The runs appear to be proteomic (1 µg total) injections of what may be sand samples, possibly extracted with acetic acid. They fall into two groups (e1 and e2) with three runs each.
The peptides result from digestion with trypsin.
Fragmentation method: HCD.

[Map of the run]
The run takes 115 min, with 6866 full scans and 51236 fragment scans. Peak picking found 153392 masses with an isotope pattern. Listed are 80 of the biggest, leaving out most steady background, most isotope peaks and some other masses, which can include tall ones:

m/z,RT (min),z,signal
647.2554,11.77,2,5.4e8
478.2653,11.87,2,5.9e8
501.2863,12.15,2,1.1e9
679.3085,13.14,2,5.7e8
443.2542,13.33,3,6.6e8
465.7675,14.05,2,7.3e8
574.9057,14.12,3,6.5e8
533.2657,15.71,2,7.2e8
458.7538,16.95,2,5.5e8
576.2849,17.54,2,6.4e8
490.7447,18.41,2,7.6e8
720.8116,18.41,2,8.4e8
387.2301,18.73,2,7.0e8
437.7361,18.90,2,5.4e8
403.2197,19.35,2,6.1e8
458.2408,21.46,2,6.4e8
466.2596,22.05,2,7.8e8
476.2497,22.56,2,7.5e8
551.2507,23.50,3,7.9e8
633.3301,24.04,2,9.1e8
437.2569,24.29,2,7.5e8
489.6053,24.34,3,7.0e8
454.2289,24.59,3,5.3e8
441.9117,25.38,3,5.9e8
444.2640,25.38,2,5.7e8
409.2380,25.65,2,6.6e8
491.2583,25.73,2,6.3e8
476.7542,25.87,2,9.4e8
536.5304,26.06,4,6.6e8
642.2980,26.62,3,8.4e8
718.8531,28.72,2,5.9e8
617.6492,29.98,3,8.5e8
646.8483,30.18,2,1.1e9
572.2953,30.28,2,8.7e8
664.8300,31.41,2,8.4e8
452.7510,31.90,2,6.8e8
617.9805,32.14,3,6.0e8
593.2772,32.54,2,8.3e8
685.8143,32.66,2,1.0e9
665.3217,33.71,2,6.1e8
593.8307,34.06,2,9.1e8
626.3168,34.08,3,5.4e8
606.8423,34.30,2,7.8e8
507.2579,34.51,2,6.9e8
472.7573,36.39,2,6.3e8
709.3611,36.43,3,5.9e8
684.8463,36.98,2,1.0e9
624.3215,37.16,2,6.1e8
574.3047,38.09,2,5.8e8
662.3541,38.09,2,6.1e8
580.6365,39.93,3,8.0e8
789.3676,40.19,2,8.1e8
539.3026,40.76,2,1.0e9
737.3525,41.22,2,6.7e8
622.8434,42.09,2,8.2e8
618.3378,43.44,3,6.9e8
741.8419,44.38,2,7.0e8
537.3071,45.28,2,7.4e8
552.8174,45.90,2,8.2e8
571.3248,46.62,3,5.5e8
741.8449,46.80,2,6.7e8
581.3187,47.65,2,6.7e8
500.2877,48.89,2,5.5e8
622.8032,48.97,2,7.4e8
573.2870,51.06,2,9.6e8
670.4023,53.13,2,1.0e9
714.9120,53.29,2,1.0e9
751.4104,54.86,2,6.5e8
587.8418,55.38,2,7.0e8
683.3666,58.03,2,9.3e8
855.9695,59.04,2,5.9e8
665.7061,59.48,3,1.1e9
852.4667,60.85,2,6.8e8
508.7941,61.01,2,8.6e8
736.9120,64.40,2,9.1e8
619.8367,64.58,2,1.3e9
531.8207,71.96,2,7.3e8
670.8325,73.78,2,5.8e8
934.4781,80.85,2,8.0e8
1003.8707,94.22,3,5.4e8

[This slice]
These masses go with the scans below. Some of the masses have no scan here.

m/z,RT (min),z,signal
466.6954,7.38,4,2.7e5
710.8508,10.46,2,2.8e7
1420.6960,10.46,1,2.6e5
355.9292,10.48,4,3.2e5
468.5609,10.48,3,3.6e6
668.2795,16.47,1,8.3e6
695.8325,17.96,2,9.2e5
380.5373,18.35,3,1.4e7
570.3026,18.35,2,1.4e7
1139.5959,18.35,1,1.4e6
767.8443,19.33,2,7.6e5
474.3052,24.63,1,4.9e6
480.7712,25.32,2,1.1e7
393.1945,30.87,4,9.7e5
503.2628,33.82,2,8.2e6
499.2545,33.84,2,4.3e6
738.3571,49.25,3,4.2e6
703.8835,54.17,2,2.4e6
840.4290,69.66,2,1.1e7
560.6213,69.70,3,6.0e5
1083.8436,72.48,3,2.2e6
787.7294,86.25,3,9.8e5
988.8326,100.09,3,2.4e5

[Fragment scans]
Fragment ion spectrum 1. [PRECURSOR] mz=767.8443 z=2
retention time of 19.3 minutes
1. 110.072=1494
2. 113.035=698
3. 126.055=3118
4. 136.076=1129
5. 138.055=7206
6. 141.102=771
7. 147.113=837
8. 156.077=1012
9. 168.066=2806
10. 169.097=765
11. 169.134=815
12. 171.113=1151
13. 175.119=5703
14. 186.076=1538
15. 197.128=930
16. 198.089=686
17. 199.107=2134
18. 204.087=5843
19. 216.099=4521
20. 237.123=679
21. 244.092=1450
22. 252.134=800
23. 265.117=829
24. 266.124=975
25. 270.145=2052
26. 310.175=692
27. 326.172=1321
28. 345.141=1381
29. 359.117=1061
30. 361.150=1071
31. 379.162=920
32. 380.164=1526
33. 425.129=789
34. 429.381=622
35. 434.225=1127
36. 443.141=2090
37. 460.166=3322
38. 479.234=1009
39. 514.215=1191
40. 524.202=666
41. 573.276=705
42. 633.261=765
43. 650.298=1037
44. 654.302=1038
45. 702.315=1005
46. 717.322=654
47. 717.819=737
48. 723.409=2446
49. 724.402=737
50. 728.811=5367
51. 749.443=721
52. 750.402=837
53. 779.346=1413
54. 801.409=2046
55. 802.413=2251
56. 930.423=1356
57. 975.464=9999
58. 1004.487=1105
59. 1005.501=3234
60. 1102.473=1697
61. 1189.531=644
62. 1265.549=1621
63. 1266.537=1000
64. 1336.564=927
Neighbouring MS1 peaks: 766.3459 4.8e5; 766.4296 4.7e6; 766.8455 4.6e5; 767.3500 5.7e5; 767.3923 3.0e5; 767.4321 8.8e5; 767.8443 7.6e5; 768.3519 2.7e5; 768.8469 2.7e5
Fragment matches: {"H immonium": 110.07, "Y immonium": 136.08, "a(2)": 171.11, "y(1)": 175.12, "b(2)": 199.11, "b(3)-H2O": 252.13, "b(3)": 270.15, "y(9)-H2O(2+)": 514.22, "y(5)": 573.28, "y(11)(2+)": 633.26, "y(6)": 702.32, "y(13)(2+)": 717.32, "y(13)(2+) M+1": 717.82, "y(8)": 930.42, "y(10)": 1102.47, "y(11)": 1265.55, "y(12)": 1336.56}
Likeliest peptide: TPAYGDLDEHSSSR (confidence 0.99)

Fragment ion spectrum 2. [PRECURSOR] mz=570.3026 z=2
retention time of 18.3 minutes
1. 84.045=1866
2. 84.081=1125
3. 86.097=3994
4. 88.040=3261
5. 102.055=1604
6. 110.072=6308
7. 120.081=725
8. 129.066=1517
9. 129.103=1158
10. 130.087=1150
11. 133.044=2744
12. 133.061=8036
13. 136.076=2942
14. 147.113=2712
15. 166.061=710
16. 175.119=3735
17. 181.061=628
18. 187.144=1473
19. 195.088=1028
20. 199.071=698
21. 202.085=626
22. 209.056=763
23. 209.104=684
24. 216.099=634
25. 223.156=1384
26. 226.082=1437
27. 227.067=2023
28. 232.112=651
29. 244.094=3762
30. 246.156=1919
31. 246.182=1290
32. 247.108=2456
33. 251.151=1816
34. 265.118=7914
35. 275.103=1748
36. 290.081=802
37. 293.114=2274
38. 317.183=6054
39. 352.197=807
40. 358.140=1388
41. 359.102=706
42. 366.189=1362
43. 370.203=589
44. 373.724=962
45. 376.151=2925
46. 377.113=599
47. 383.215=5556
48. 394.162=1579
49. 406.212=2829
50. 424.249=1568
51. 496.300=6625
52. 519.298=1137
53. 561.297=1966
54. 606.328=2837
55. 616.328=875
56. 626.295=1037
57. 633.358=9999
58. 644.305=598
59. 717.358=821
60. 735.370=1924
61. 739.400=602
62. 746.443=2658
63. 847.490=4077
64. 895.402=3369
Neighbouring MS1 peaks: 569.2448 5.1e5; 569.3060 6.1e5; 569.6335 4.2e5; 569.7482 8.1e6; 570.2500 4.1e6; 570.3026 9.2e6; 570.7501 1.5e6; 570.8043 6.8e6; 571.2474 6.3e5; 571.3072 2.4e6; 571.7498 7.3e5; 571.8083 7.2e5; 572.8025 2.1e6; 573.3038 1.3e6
Fragment matches: {"E-H2O immonium": 84.05, "L/I immonium": 86.10, "a(1)": 102.06, "H immonium": 110.07, "Y immonium": 136.08, "y(1)": 175.12, "int. HA": 209.10, "int. IH-CO": 223.16, "y(2)": 246.16, "int. IH": 251.15, "a(2)": 265.12, "b(2)-H2O": 275.10, "b(2)": 293.11, "y(5)(2+)": 317.18, "int. TIH": 352.20, "y(3)-NH3": 366.19, "y(6)(2+)": 373.72, "b(3)-H2O": 376.15, "y(3)": 383.22, "b(3)": 394.16, "y(7)(2+)": 424.25, "y(4)": 496.30, "parent-H2O(2+)": 561.30, "y(5)-NH3": 616.33, "b(5)-H2O": 626.30, "y(5)": 633.36, "b(5)": 644.31, "y(6)": 746.44, "y(7)": 847.49}
Likeliest peptide: EYTIHIHAR (confidence 0.99)

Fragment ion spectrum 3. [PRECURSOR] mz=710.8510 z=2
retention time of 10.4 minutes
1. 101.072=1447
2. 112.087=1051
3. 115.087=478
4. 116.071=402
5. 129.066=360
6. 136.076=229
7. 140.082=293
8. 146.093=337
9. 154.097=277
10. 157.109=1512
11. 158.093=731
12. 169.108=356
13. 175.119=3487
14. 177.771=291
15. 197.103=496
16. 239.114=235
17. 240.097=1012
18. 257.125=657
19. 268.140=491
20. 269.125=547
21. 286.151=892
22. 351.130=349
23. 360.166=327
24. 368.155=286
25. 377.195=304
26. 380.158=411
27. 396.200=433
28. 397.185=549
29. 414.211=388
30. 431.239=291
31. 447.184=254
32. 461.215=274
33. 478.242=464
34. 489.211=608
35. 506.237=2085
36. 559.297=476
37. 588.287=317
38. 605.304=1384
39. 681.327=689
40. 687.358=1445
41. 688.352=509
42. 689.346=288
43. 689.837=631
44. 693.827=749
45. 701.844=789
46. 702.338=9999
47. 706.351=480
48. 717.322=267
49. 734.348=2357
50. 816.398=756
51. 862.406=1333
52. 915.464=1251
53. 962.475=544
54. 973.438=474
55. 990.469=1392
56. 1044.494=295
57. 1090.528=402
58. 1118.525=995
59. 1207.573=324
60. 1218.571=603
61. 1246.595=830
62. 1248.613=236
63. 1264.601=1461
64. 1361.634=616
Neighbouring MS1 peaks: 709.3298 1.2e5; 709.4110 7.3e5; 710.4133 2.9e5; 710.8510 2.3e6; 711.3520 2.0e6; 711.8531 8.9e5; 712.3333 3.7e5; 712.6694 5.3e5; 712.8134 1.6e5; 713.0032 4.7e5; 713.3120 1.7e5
Fragment matches: {"Q immonium": 101.07, "R-NH3 immonium": 112.09, "Y immonium": 136.08, "y(1)-H2O": 157.11, "y(1)-NH3": 158.09, "y(1)": 175.12, "b(2)-NH3": 197.10, "int. QQ": 257.13, "y(2)-NH3": 286.15, "b(3)-NH3": 360.17, "b(3)": 377.20, "y(3)-NH3": 414.21, "y(3)": 431.24, "a(4)": 478.24, "b(4)-NH3": 489.21, "b(4)": 506.24, "y(4)": 559.30, "b(5)-NH3": 588.29, "b(5)": 605.30, "y(5)": 687.36, "parent-H2O(2+)": 701.84, "parent-NH3(2+)": 702.34, "a(6)": 706.35, "b(6)-NH3": 717.32, "b(6)": 734.35, "y(6)": 816.40, "b(7)": 862.41, "y(7)": 915.46, "a(8)": 962.48, "b(8)-NH3": 973.44, "b(8)": 990.47, "y(8)": 1044.49, "a(9)": 1090.53, "b(9)": 1118.53, "y(9)": 1207.57, "b(10)": 1246.60, "y(10)": 1264.60}
Likeliest peptide: RGYEVEQQQQR (confidence 0.99)

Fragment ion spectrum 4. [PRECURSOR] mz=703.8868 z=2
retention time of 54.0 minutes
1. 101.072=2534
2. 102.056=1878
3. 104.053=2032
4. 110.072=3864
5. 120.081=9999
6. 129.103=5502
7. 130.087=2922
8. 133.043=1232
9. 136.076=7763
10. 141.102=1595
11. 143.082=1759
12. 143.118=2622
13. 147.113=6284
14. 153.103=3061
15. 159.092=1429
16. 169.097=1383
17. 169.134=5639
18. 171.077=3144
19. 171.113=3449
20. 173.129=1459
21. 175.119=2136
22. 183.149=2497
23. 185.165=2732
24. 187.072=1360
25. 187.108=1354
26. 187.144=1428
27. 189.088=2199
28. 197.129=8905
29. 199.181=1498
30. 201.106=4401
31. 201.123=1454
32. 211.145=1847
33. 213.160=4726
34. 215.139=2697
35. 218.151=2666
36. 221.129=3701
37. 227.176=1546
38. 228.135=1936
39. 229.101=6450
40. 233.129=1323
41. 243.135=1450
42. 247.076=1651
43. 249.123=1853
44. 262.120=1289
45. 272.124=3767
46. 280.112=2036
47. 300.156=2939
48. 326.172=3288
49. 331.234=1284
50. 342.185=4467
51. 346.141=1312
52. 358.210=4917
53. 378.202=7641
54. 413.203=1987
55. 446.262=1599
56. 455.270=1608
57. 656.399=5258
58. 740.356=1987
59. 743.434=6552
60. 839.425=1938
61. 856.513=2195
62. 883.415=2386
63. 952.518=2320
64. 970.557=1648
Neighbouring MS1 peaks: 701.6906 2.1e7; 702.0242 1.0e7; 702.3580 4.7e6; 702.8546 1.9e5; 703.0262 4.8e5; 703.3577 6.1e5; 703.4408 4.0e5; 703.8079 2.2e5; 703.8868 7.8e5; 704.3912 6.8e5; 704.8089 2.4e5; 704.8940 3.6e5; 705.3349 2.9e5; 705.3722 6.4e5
Fragment matches: {"Q immonium": 101.07, "M immonium": 104.05, "y(1)-H2O": 129.10, "y(1)-NH3": 130.09, "Y immonium": 136.08, "y(1)": 147.11, "y(2)-NH3": 187.11, "a(2)": 201.11, "b(2)": 229.10, "b(3)": 342.19, "b(4)": 455.27, "y(7)": 740.36, "y(8)": 839.43, "y(9)": 952.52}
Likeliest peptide: PMILLVGQYSTGK (confidence 0.90)

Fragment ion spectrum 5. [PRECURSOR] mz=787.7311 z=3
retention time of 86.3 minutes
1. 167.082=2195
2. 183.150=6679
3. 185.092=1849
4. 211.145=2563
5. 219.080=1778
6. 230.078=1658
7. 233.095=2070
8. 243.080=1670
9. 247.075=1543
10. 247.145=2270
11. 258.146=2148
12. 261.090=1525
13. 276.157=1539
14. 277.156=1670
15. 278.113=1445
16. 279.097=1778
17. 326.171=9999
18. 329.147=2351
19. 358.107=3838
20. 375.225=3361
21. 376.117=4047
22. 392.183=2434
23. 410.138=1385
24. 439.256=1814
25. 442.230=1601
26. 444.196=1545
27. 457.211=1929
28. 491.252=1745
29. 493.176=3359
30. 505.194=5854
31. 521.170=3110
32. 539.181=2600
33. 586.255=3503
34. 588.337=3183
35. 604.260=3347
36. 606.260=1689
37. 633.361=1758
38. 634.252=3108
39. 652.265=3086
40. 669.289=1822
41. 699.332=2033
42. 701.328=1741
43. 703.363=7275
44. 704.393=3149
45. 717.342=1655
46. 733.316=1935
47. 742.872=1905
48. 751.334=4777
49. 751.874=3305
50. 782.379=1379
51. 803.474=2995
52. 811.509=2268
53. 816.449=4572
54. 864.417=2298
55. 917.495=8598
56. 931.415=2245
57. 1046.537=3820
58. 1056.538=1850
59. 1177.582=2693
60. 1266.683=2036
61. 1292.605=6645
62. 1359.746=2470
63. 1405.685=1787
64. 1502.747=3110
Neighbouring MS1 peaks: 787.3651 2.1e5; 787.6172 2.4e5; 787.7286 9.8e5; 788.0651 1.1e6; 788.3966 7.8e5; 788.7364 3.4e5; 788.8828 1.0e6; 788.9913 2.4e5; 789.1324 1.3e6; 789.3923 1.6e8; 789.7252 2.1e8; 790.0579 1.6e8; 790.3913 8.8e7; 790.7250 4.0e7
Fragment matches: none
Likeliest peptide: no reliable match

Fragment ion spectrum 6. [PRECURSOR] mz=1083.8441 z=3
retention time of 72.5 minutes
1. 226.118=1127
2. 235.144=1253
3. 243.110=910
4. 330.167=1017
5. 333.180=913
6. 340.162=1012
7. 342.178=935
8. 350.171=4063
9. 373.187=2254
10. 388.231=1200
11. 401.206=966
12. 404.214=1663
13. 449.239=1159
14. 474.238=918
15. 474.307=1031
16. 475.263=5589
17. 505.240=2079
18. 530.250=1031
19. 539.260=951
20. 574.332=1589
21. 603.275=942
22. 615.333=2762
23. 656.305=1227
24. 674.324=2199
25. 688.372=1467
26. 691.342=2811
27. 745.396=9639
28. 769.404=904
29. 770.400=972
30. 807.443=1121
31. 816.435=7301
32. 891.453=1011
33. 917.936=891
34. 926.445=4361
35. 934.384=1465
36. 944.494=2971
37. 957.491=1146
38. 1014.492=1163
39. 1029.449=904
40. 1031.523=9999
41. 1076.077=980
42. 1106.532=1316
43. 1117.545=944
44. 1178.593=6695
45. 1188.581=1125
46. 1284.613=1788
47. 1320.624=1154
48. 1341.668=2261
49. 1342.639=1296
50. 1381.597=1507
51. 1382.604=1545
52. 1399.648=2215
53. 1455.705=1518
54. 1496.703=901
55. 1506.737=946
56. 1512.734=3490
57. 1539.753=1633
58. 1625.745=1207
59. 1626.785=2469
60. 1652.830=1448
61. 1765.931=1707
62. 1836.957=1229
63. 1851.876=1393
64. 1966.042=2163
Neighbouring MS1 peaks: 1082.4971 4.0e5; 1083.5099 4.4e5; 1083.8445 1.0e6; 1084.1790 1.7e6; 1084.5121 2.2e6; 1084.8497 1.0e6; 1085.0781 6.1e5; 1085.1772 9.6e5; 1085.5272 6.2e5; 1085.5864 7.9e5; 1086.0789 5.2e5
Fragment matches: {"int. GNA": 243.11, "int. GNAP": 340.16, "int. VGNA": 342.18, "b(3)": 350.17, "int. PFQ": 373.19, "y(3)": 388.23, "b(4)": 449.24, "int. PFQT": 474.24, "y(4)": 475.26, "y(5)": 574.33, "b(6)-NH3": 603.28, "y(6)": 688.37, "b(7)": 691.34, "y(7)": 745.40, "y(8)": 816.44, "y(9)": 944.49, "y(10)-NH3": 1014.49, "y(10)": 1031.52, "y(11)": 1178.59, "y(12)": 1341.67, "y(13)": 1455.71, "y(14)": 1512.73}
Likeliest peptide: SVYVGNAPFQTTEDDLGNYFSQAGNVSNVR (confidence 0.99)

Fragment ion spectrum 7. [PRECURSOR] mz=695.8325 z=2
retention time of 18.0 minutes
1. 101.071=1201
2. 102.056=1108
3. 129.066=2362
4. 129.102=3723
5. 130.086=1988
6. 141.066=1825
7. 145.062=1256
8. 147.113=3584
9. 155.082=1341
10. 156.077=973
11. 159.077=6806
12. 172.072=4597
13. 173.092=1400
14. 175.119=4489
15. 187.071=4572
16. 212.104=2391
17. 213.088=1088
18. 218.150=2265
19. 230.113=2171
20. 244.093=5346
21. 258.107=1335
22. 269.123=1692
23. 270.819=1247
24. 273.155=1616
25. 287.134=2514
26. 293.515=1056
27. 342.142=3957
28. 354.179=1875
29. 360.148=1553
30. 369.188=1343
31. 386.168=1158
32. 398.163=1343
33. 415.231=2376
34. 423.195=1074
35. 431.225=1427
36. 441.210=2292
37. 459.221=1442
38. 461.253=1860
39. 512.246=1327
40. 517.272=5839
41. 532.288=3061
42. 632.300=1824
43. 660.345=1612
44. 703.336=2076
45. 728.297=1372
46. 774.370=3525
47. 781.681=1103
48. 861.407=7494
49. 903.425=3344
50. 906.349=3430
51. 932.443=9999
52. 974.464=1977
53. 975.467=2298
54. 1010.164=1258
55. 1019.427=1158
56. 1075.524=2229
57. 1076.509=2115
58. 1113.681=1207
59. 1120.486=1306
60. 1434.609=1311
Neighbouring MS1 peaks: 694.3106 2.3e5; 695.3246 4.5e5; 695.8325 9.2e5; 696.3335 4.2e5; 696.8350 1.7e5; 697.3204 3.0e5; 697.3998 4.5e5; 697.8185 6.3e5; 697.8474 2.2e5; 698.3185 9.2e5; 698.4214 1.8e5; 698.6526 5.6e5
Fragment matches: {"b(2)-H2O": 141.07, "b(2)": 159.08, "y(1)": 175.12, "int. ASA-H2O": 212.10, "int. ASA": 230.11, "int. DAG": 244.09, "int. AAD": 258.11, "b(5)-H2O": 342.14, "b(5)": 360.15, "a(6)": 431.23, "b(6)-H2O": 441.21, "b(6)": 459.22, "b(7)-H2O": 512.25, "y(5)": 517.27, "y(6)": 632.30, "y(7)": 703.34, "y(8)": 774.37, "y(9)": 861.41, "y(10)": 932.44}
Likeliest peptide: TGSGGVASAADAGVDR (confidence 0.99)

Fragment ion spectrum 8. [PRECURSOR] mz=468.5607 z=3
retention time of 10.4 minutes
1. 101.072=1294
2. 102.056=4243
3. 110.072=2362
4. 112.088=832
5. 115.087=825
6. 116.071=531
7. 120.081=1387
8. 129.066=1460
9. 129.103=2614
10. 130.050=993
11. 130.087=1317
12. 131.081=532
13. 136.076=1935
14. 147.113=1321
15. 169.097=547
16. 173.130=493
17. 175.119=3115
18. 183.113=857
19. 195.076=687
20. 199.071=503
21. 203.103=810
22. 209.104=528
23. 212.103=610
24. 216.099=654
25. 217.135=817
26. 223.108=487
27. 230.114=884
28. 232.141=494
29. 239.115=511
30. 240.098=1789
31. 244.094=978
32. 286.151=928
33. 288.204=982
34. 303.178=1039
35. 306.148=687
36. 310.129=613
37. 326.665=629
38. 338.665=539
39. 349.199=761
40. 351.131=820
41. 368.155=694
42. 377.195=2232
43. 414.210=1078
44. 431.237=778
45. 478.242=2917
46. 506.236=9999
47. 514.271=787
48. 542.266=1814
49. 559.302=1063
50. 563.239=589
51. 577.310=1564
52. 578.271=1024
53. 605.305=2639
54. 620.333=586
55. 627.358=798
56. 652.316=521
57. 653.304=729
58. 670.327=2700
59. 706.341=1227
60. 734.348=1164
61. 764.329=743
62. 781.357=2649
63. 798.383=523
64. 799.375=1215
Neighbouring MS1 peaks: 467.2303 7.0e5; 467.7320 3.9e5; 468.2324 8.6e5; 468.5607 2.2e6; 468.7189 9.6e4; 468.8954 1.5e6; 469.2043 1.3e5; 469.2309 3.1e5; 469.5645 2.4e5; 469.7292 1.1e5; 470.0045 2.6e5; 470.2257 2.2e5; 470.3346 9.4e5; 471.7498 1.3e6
Fragment matches: none
Likeliest peptide: unassigned

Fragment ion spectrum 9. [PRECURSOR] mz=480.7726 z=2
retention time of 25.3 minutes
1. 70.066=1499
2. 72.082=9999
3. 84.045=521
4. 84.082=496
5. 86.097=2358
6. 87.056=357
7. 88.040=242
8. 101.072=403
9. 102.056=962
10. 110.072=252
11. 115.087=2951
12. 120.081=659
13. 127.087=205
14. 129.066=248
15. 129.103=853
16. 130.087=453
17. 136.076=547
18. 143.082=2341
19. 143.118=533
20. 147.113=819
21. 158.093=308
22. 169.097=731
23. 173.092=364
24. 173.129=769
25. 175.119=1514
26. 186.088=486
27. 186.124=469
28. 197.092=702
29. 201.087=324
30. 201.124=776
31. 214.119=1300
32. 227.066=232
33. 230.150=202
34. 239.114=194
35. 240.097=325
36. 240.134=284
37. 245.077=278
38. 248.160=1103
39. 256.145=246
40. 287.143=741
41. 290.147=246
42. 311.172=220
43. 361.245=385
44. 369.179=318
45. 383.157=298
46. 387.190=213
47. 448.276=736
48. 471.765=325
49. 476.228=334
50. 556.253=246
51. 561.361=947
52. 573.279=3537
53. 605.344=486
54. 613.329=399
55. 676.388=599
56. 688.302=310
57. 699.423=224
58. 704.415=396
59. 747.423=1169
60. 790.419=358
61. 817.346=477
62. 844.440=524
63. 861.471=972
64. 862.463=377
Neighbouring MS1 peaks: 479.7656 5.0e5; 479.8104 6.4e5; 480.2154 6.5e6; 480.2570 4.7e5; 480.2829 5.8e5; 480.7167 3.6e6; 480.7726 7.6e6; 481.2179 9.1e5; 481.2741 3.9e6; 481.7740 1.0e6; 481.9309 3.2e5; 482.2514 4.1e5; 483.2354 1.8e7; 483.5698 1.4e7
Fragment matches: {"V immonium": 72.08, "K-NH3 immonium": 84.08, "L/I immonium": 86.10, "N immonium": 87.06, "D immonium": 88.04, "y(1)-H2O": 129.10, "y(1)-NH3": 130.09, "y(1)": 147.11, "int. NA-CO": 158.09, "int. LS-CO": 173.13, "int. NA": 186.09, "a(2)": 186.12, "b(2)-NH3": 197.09, "int. LS": 201.12, "b(2)": 214.12, "y(2)-H2O": 230.15, "y(2)": 248.16, "y(3)": 361.25, "b(4)-NH3": 383.16, "int. ADLS": 387.19, "y(4)": 448.28, "parent-H2O(2+)": 471.77, "y(5)": 561.36, "y(6)": 676.39, "y(7)": 747.42, "y(8)-NH3": 844.44, "y(8)": 861.47}
Likeliest peptide: VNADLSLTK (confidence 0.99)
Probable co-eluting peptide: AAEDPWDR (2+, m/z 480.22): b(2) 143.08, y(1) 175.12, y(2) 290.15, y(3) 476.23, y(4) 573.28, y(5) 688.30, y(6) 817.35

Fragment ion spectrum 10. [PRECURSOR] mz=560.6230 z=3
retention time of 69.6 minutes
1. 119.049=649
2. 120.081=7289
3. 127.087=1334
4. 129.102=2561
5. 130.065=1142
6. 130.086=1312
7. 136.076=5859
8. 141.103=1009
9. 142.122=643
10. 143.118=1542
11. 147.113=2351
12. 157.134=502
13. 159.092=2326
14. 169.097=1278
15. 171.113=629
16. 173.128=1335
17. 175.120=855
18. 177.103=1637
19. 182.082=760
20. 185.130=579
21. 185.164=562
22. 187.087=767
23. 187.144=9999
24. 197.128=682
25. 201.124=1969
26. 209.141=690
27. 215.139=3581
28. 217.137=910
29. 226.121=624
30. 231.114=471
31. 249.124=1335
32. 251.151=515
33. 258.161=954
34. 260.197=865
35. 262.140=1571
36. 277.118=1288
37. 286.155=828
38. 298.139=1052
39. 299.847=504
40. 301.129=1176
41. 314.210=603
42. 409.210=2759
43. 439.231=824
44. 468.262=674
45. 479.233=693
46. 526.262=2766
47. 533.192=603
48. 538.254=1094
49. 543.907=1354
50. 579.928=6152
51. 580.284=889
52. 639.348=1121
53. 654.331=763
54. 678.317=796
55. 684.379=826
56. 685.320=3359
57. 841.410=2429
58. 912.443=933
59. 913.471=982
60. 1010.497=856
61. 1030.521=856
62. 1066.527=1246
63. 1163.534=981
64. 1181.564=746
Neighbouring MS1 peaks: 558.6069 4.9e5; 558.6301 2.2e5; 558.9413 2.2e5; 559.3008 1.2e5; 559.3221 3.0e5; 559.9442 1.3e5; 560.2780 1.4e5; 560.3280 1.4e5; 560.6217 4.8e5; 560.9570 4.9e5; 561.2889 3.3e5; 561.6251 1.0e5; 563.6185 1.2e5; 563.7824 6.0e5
Fragment matches: {"F immonium": 120.08, "y(1)-H2O": 129.10, "y(1)-NH3": 130.09, "int. PA-CO": 141.10, "y(1)": 147.11, "W immonium": 159.09, "int. PA": 169.10, "a(2)": 187.14, "b(2)-H2O": 197.13, "b(2)": 215.14, "int. GPA": 226.12, "int. FE-CO": 249.12, "int. VW-CO": 258.16, "y(2)": 262.14, "int. FE": 277.12, "int. VW": 286.16, "int. WN": 301.13, "b(3)": 314.21, "y(3)": 409.21, "y(4)": 538.25, "b(6)-NH3": 654.33, "y(5)": 685.32, "y(7)": 841.41, "y(8)": 912.44, "y(10)": 1066.53, "y(11)-NH3": 1163.53}
Likeliest peptide: TIVWNGPAGVFEFDK (confidence 0.99)

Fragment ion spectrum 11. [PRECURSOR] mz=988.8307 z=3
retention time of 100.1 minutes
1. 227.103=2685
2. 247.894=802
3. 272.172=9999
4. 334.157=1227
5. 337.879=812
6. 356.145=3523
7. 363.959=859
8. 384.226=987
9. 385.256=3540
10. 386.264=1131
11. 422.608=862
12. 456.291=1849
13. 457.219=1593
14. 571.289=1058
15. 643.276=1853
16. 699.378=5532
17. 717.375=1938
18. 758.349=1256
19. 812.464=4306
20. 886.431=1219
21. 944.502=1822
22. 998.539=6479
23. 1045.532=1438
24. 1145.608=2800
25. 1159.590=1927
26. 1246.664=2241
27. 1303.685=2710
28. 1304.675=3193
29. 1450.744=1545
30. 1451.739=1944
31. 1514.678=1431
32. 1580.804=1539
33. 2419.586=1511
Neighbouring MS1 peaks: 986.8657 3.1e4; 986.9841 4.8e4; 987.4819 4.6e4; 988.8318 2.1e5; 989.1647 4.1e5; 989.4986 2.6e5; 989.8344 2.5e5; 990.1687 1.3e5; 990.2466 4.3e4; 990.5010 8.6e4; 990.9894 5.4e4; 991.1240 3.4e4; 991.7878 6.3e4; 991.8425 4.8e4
Fragment matches: {"int. PE": 227.10, "y(2)": 272.17, "int. WF": 334.16, "int. PEE": 356.15, "b(4)": 384.23, "y(3)": 385.26, "y(4)": 456.29, "int. AAQW": 457.22, "y(6)": 699.38, "b(6)": 717.38, "y(7)": 812.46, "b(9)": 944.50, "y(8)": 998.54, "b(10)": 1045.53, "y(9)": 1145.61, "b(11)": 1159.59, "y(10)": 1246.66, "y(11)": 1303.69, "y(12)": 1450.74, "y(12) M+1": 1451.74}
Likeliest peptide: IAAQWFGGITNPEEFGTFWLNEALPR (confidence 0.99)

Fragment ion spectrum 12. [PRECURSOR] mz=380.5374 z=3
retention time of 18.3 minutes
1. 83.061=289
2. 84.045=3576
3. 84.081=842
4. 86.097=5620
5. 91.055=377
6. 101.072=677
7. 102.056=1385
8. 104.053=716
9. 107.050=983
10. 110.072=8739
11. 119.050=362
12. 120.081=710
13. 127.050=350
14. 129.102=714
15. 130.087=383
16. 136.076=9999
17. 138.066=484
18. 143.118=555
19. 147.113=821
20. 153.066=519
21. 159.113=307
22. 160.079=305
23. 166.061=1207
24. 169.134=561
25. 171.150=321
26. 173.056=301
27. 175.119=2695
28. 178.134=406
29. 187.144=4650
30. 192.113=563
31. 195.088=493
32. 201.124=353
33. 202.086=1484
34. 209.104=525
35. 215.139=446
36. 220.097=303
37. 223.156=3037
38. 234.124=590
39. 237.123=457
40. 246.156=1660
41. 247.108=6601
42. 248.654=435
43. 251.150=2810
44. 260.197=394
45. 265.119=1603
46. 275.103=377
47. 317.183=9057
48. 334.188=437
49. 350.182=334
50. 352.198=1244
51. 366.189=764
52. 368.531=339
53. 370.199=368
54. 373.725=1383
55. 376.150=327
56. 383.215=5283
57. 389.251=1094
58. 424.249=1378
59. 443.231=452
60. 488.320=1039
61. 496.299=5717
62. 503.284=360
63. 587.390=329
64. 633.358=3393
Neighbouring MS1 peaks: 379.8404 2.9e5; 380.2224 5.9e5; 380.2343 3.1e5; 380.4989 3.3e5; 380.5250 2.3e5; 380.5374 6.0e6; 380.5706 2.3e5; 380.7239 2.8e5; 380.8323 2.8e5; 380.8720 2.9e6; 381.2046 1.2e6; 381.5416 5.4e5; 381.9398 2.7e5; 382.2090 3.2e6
The same neutral mass as scan 2, at another charge and at about the same time. The peaks in common include that scan's y(1), y(2), y(3), y(4), y(5), y(5)(2+), y(6)(2+) and y(7)(2+).
Fragment matches: {"E-H2O immonium": 84.05, "L/I immonium": 86.10, "a(1)": 102.06, "H immonium": 110.07, "Y immonium": 136.08, "y(1)": 175.12, "int. TI-CO": 187.14, "y(3)(2+)": 192.11, "int. HA": 209.10, "int. TI": 215.14, "int. IH-CO": 223.16, "y(2)": 246.16, "y(4)(2+)": 248.65, "int. IH": 251.15, "a(2)": 265.12, "b(2)-H2O": 275.10, "y(5)(2+)": 317.18, "int. TIH-H2O": 334.19, "int. TIH": 352.20, "y(3)-NH3": 366.19, "y(6)(2+)": 373.73, "b(3)-H2O": 376.15, "y(3)": 383.22, "y(7)(2+)": 424.25, "y(4)": 496.30, "y(5)": 633.36}
Likeliest peptide: EYTIHIHAR (confidence 0.99)

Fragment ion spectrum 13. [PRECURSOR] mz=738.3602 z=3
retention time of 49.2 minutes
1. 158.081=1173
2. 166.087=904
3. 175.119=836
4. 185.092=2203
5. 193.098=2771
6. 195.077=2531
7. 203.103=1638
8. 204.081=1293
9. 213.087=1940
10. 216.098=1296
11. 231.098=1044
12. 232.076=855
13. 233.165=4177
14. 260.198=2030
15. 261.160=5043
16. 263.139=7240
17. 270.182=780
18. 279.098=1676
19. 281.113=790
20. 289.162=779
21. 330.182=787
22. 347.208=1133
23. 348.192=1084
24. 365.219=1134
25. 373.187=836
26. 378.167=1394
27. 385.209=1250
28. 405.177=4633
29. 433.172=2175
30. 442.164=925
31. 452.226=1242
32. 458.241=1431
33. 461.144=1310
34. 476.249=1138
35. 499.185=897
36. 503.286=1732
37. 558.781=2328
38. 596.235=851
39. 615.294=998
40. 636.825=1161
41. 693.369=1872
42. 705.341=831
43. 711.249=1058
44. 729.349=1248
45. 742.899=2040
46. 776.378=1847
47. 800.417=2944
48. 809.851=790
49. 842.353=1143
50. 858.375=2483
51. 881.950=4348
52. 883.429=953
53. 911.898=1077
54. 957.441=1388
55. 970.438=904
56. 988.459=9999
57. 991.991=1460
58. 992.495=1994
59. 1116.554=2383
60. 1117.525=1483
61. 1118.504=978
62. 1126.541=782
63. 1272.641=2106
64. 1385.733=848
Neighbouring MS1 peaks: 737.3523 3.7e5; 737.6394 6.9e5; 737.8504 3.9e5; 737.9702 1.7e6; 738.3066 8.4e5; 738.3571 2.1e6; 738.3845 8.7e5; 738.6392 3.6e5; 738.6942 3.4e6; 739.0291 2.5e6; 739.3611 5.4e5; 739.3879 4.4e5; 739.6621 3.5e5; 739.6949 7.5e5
Fragment matches: {"a(2)": 203.10, "b(2)-H2O": 213.09, "b(2)": 231.10, "y(2)": 260.20, "int. VLG": 270.18, "int. YD": 279.10, "int. YDV": 378.17, "int. DVLG": 385.21, "b(4)-H2O": 433.17, "int. YYD": 442.16, "int. GYYD": 499.19, "y(4)": 503.29, "y(10)(2+)": 558.78, "b(5)-H2O": 596.24, "y(12)(2+)": 636.83, "y(13)(2+)": 693.37, "y(6)": 705.34, "y(14)(2+)": 742.90, "y(7)": 776.38, "y(15)(2+)": 800.42, "y(16)(2+)": 881.95, "y(9)": 988.46, "y(18)(2+)": 991.99, "y(18)(2+) M+1": 992.50, "y(10)": 1116.55, "y(12)": 1272.64, "y(13)": 1385.73}
Likeliest peptide: ETGYYDVLGVKPDASDNELK (confidence 0.99)

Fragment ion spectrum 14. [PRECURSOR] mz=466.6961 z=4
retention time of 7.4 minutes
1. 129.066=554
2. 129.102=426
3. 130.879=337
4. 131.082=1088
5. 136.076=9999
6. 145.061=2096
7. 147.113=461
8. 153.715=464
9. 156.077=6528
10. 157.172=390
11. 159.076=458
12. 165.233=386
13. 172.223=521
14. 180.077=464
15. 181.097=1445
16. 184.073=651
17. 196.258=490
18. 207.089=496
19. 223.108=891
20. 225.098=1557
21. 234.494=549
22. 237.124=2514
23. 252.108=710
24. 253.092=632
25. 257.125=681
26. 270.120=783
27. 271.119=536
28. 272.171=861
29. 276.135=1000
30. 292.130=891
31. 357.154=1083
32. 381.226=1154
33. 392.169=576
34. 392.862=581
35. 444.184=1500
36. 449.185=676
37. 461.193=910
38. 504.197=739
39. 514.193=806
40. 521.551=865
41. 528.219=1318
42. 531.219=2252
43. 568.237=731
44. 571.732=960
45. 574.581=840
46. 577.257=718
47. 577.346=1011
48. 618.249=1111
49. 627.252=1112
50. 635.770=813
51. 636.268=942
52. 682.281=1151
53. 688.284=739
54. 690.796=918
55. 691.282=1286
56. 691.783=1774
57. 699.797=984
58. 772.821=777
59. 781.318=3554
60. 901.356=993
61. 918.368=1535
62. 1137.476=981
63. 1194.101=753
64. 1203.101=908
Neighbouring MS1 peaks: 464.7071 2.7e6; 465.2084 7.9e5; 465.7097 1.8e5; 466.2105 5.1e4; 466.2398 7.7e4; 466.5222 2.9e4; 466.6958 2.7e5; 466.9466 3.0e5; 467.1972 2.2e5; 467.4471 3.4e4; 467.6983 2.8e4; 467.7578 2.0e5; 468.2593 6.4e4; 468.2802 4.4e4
Fragment matches: {"int. GT-CO": 131.08, "Y immonium": 136.08, "b(2)": 145.06, "y(1)": 156.08, "int. GT": 159.08, "b(3)-H2O": 184.07, "int. SH-H2O": 207.09, "int. SH": 225.10, "y(2)-H2O": 252.11, "y(2)-NH3": 253.09, "int. QQ": 257.13, "y(2)": 270.12, "int. YQ": 292.13, "y(3)": 357.15, "y(4)": 444.18, "y(5)-NH3": 514.19, "y(9)(2+)": 528.22, "y(5)": 531.22, "y(10)(2+)": 571.73, "y(11)-NH3(2+)": 627.25, "y(11)(2+)": 635.77, "y(11)(2+) M+1": 636.27, "y(12)-H2O(2+)": 690.80, "y(12)-NH3(2+)": 691.28, "y(12)-NH3(2+) M+1": 691.78, "y(12)(2+)": 699.80, "y(13)-NH3(2+)": 772.82, "y(7)": 781.32, "y(8)-NH3": 901.36, "y(8)": 918.37}
Likeliest peptide: GSGTYQQSHHSYSSSNH (confidence 0.99)

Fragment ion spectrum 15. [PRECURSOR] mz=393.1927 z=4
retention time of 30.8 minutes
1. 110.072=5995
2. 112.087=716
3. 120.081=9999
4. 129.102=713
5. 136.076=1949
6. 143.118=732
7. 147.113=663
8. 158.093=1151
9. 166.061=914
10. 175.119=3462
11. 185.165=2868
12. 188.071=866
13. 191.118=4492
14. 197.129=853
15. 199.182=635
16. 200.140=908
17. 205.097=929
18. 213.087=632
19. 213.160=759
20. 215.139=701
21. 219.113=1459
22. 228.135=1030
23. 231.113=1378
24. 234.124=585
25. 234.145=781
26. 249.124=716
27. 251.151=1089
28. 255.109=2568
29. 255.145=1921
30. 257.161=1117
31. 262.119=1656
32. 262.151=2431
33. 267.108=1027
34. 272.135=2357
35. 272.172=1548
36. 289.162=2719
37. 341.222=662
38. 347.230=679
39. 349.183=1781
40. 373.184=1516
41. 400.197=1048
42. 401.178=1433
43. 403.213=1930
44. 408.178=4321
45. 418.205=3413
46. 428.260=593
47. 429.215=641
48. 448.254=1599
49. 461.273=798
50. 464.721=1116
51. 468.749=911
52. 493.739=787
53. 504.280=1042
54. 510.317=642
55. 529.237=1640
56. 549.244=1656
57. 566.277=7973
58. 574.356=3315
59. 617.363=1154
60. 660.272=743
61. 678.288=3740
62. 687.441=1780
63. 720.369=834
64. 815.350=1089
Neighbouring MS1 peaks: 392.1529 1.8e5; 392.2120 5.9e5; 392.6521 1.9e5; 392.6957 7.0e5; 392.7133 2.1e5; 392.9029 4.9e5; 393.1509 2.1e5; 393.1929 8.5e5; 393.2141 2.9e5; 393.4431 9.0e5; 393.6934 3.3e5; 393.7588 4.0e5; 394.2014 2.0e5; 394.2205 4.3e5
Fragment matches: {"H immonium": 110.07, "R-NH3 immonium": 112.09, "y(1)-NH3": 158.09, "y(1)": 175.12, "b(2)-NH3": 255.11, "b(2)": 272.14, "y(2)": 289.16, "a(3)": 373.18, "y(3)-H2O": 400.20, "b(3)": 401.18, "y(6)(2+)": 408.18, "y(3)": 418.21, "y(7)(2+)": 464.72, "b(4)": 529.24, "y(4)": 549.24, "y(5)-H2O": 660.27, "y(5)": 678.29, "y(6)": 815.35}
Likeliest peptide: DREQLIHEMENR (confidence 0.99)

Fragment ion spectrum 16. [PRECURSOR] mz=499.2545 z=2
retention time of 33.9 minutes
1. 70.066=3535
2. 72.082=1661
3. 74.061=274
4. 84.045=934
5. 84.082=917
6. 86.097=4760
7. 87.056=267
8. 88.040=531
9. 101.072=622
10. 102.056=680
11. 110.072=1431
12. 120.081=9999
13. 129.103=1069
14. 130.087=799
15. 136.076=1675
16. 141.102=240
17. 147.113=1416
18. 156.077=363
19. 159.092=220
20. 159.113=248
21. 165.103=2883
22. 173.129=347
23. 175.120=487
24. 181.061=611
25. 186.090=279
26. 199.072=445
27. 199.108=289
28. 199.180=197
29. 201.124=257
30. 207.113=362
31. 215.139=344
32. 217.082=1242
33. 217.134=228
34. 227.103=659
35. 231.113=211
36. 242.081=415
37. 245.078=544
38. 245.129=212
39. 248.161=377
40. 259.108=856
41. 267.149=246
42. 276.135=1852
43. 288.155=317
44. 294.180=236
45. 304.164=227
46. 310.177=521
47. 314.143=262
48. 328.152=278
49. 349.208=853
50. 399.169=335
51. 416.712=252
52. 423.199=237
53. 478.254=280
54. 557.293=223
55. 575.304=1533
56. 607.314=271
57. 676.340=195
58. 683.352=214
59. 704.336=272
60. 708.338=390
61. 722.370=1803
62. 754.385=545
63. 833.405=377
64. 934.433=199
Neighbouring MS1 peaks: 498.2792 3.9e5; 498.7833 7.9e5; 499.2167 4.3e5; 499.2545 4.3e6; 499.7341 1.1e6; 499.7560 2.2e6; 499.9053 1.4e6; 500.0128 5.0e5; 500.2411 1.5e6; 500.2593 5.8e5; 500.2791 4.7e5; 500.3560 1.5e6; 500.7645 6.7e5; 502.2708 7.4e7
Fragment matches: {"P immonium": 70.07, "T immonium": 74.06, "E-H2O immonium": 84.05, "K-NH3 immonium": 84.08, "Q immonium": 101.07, "E immonium": 102.06, "F immonium": 120.08, "y(1)-H2O": 129.10, "y(1)-NH3": 130.09, "y(1)": 147.11, "int. PE-CO": 199.11, "int. FP-CO": 217.13, "int. PE": 227.10, "y(4)-NH3(2+)": 231.11, "int. FP": 245.13, "y(2)": 248.16, "b(2)-NH3": 259.11, "b(2)": 276.14, "y(5)(2+)": 288.16, "int. PET": 328.15, "y(3)": 349.21, "y(7)-H2O(2+)": 416.71, "b(3)": 423.20, "y(4)": 478.25, "y(5)-H2O": 557.29, "y(5)": 575.30, "y(6)": 722.37, "y(7)-NH3": 833.41}
Likeliest peptide: FQFPETTK (confidence 0.99)

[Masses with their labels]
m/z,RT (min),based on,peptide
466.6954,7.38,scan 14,GSGTYQQSHHSYSSSNH
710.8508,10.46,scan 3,RGYEVEQQQQR
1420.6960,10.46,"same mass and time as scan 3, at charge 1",RGYEVEQQQQR
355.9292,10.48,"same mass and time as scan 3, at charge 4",RGYEVEQQQQR
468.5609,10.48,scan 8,unknown
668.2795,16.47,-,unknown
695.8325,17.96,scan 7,TGSGGVASAADAGVDR
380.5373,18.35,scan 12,EYTIHIHAR
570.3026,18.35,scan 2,EYTIHIHAR
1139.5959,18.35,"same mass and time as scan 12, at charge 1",EYTIHIHAR
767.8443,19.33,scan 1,TPAYGDLDEHSSSR
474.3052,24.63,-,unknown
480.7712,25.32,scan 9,VNADLSLTK
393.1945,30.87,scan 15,DREQLIHEMENR
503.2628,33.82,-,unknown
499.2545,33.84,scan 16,FQFPETTK
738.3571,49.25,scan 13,ETGYYDVLGVKPDASDNELK
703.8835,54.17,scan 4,PMILLVGQYSTGK
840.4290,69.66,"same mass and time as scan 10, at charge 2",TIVWNGPAGVFEFDK
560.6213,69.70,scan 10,TIVWNGPAGVFEFDK
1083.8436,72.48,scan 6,SVYVGNAPFQTTEDDLGNYFSQAGNVSNVR
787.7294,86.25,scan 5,unknown
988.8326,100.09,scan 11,IAAQWFGGITNPEEFGTFWLNEALPR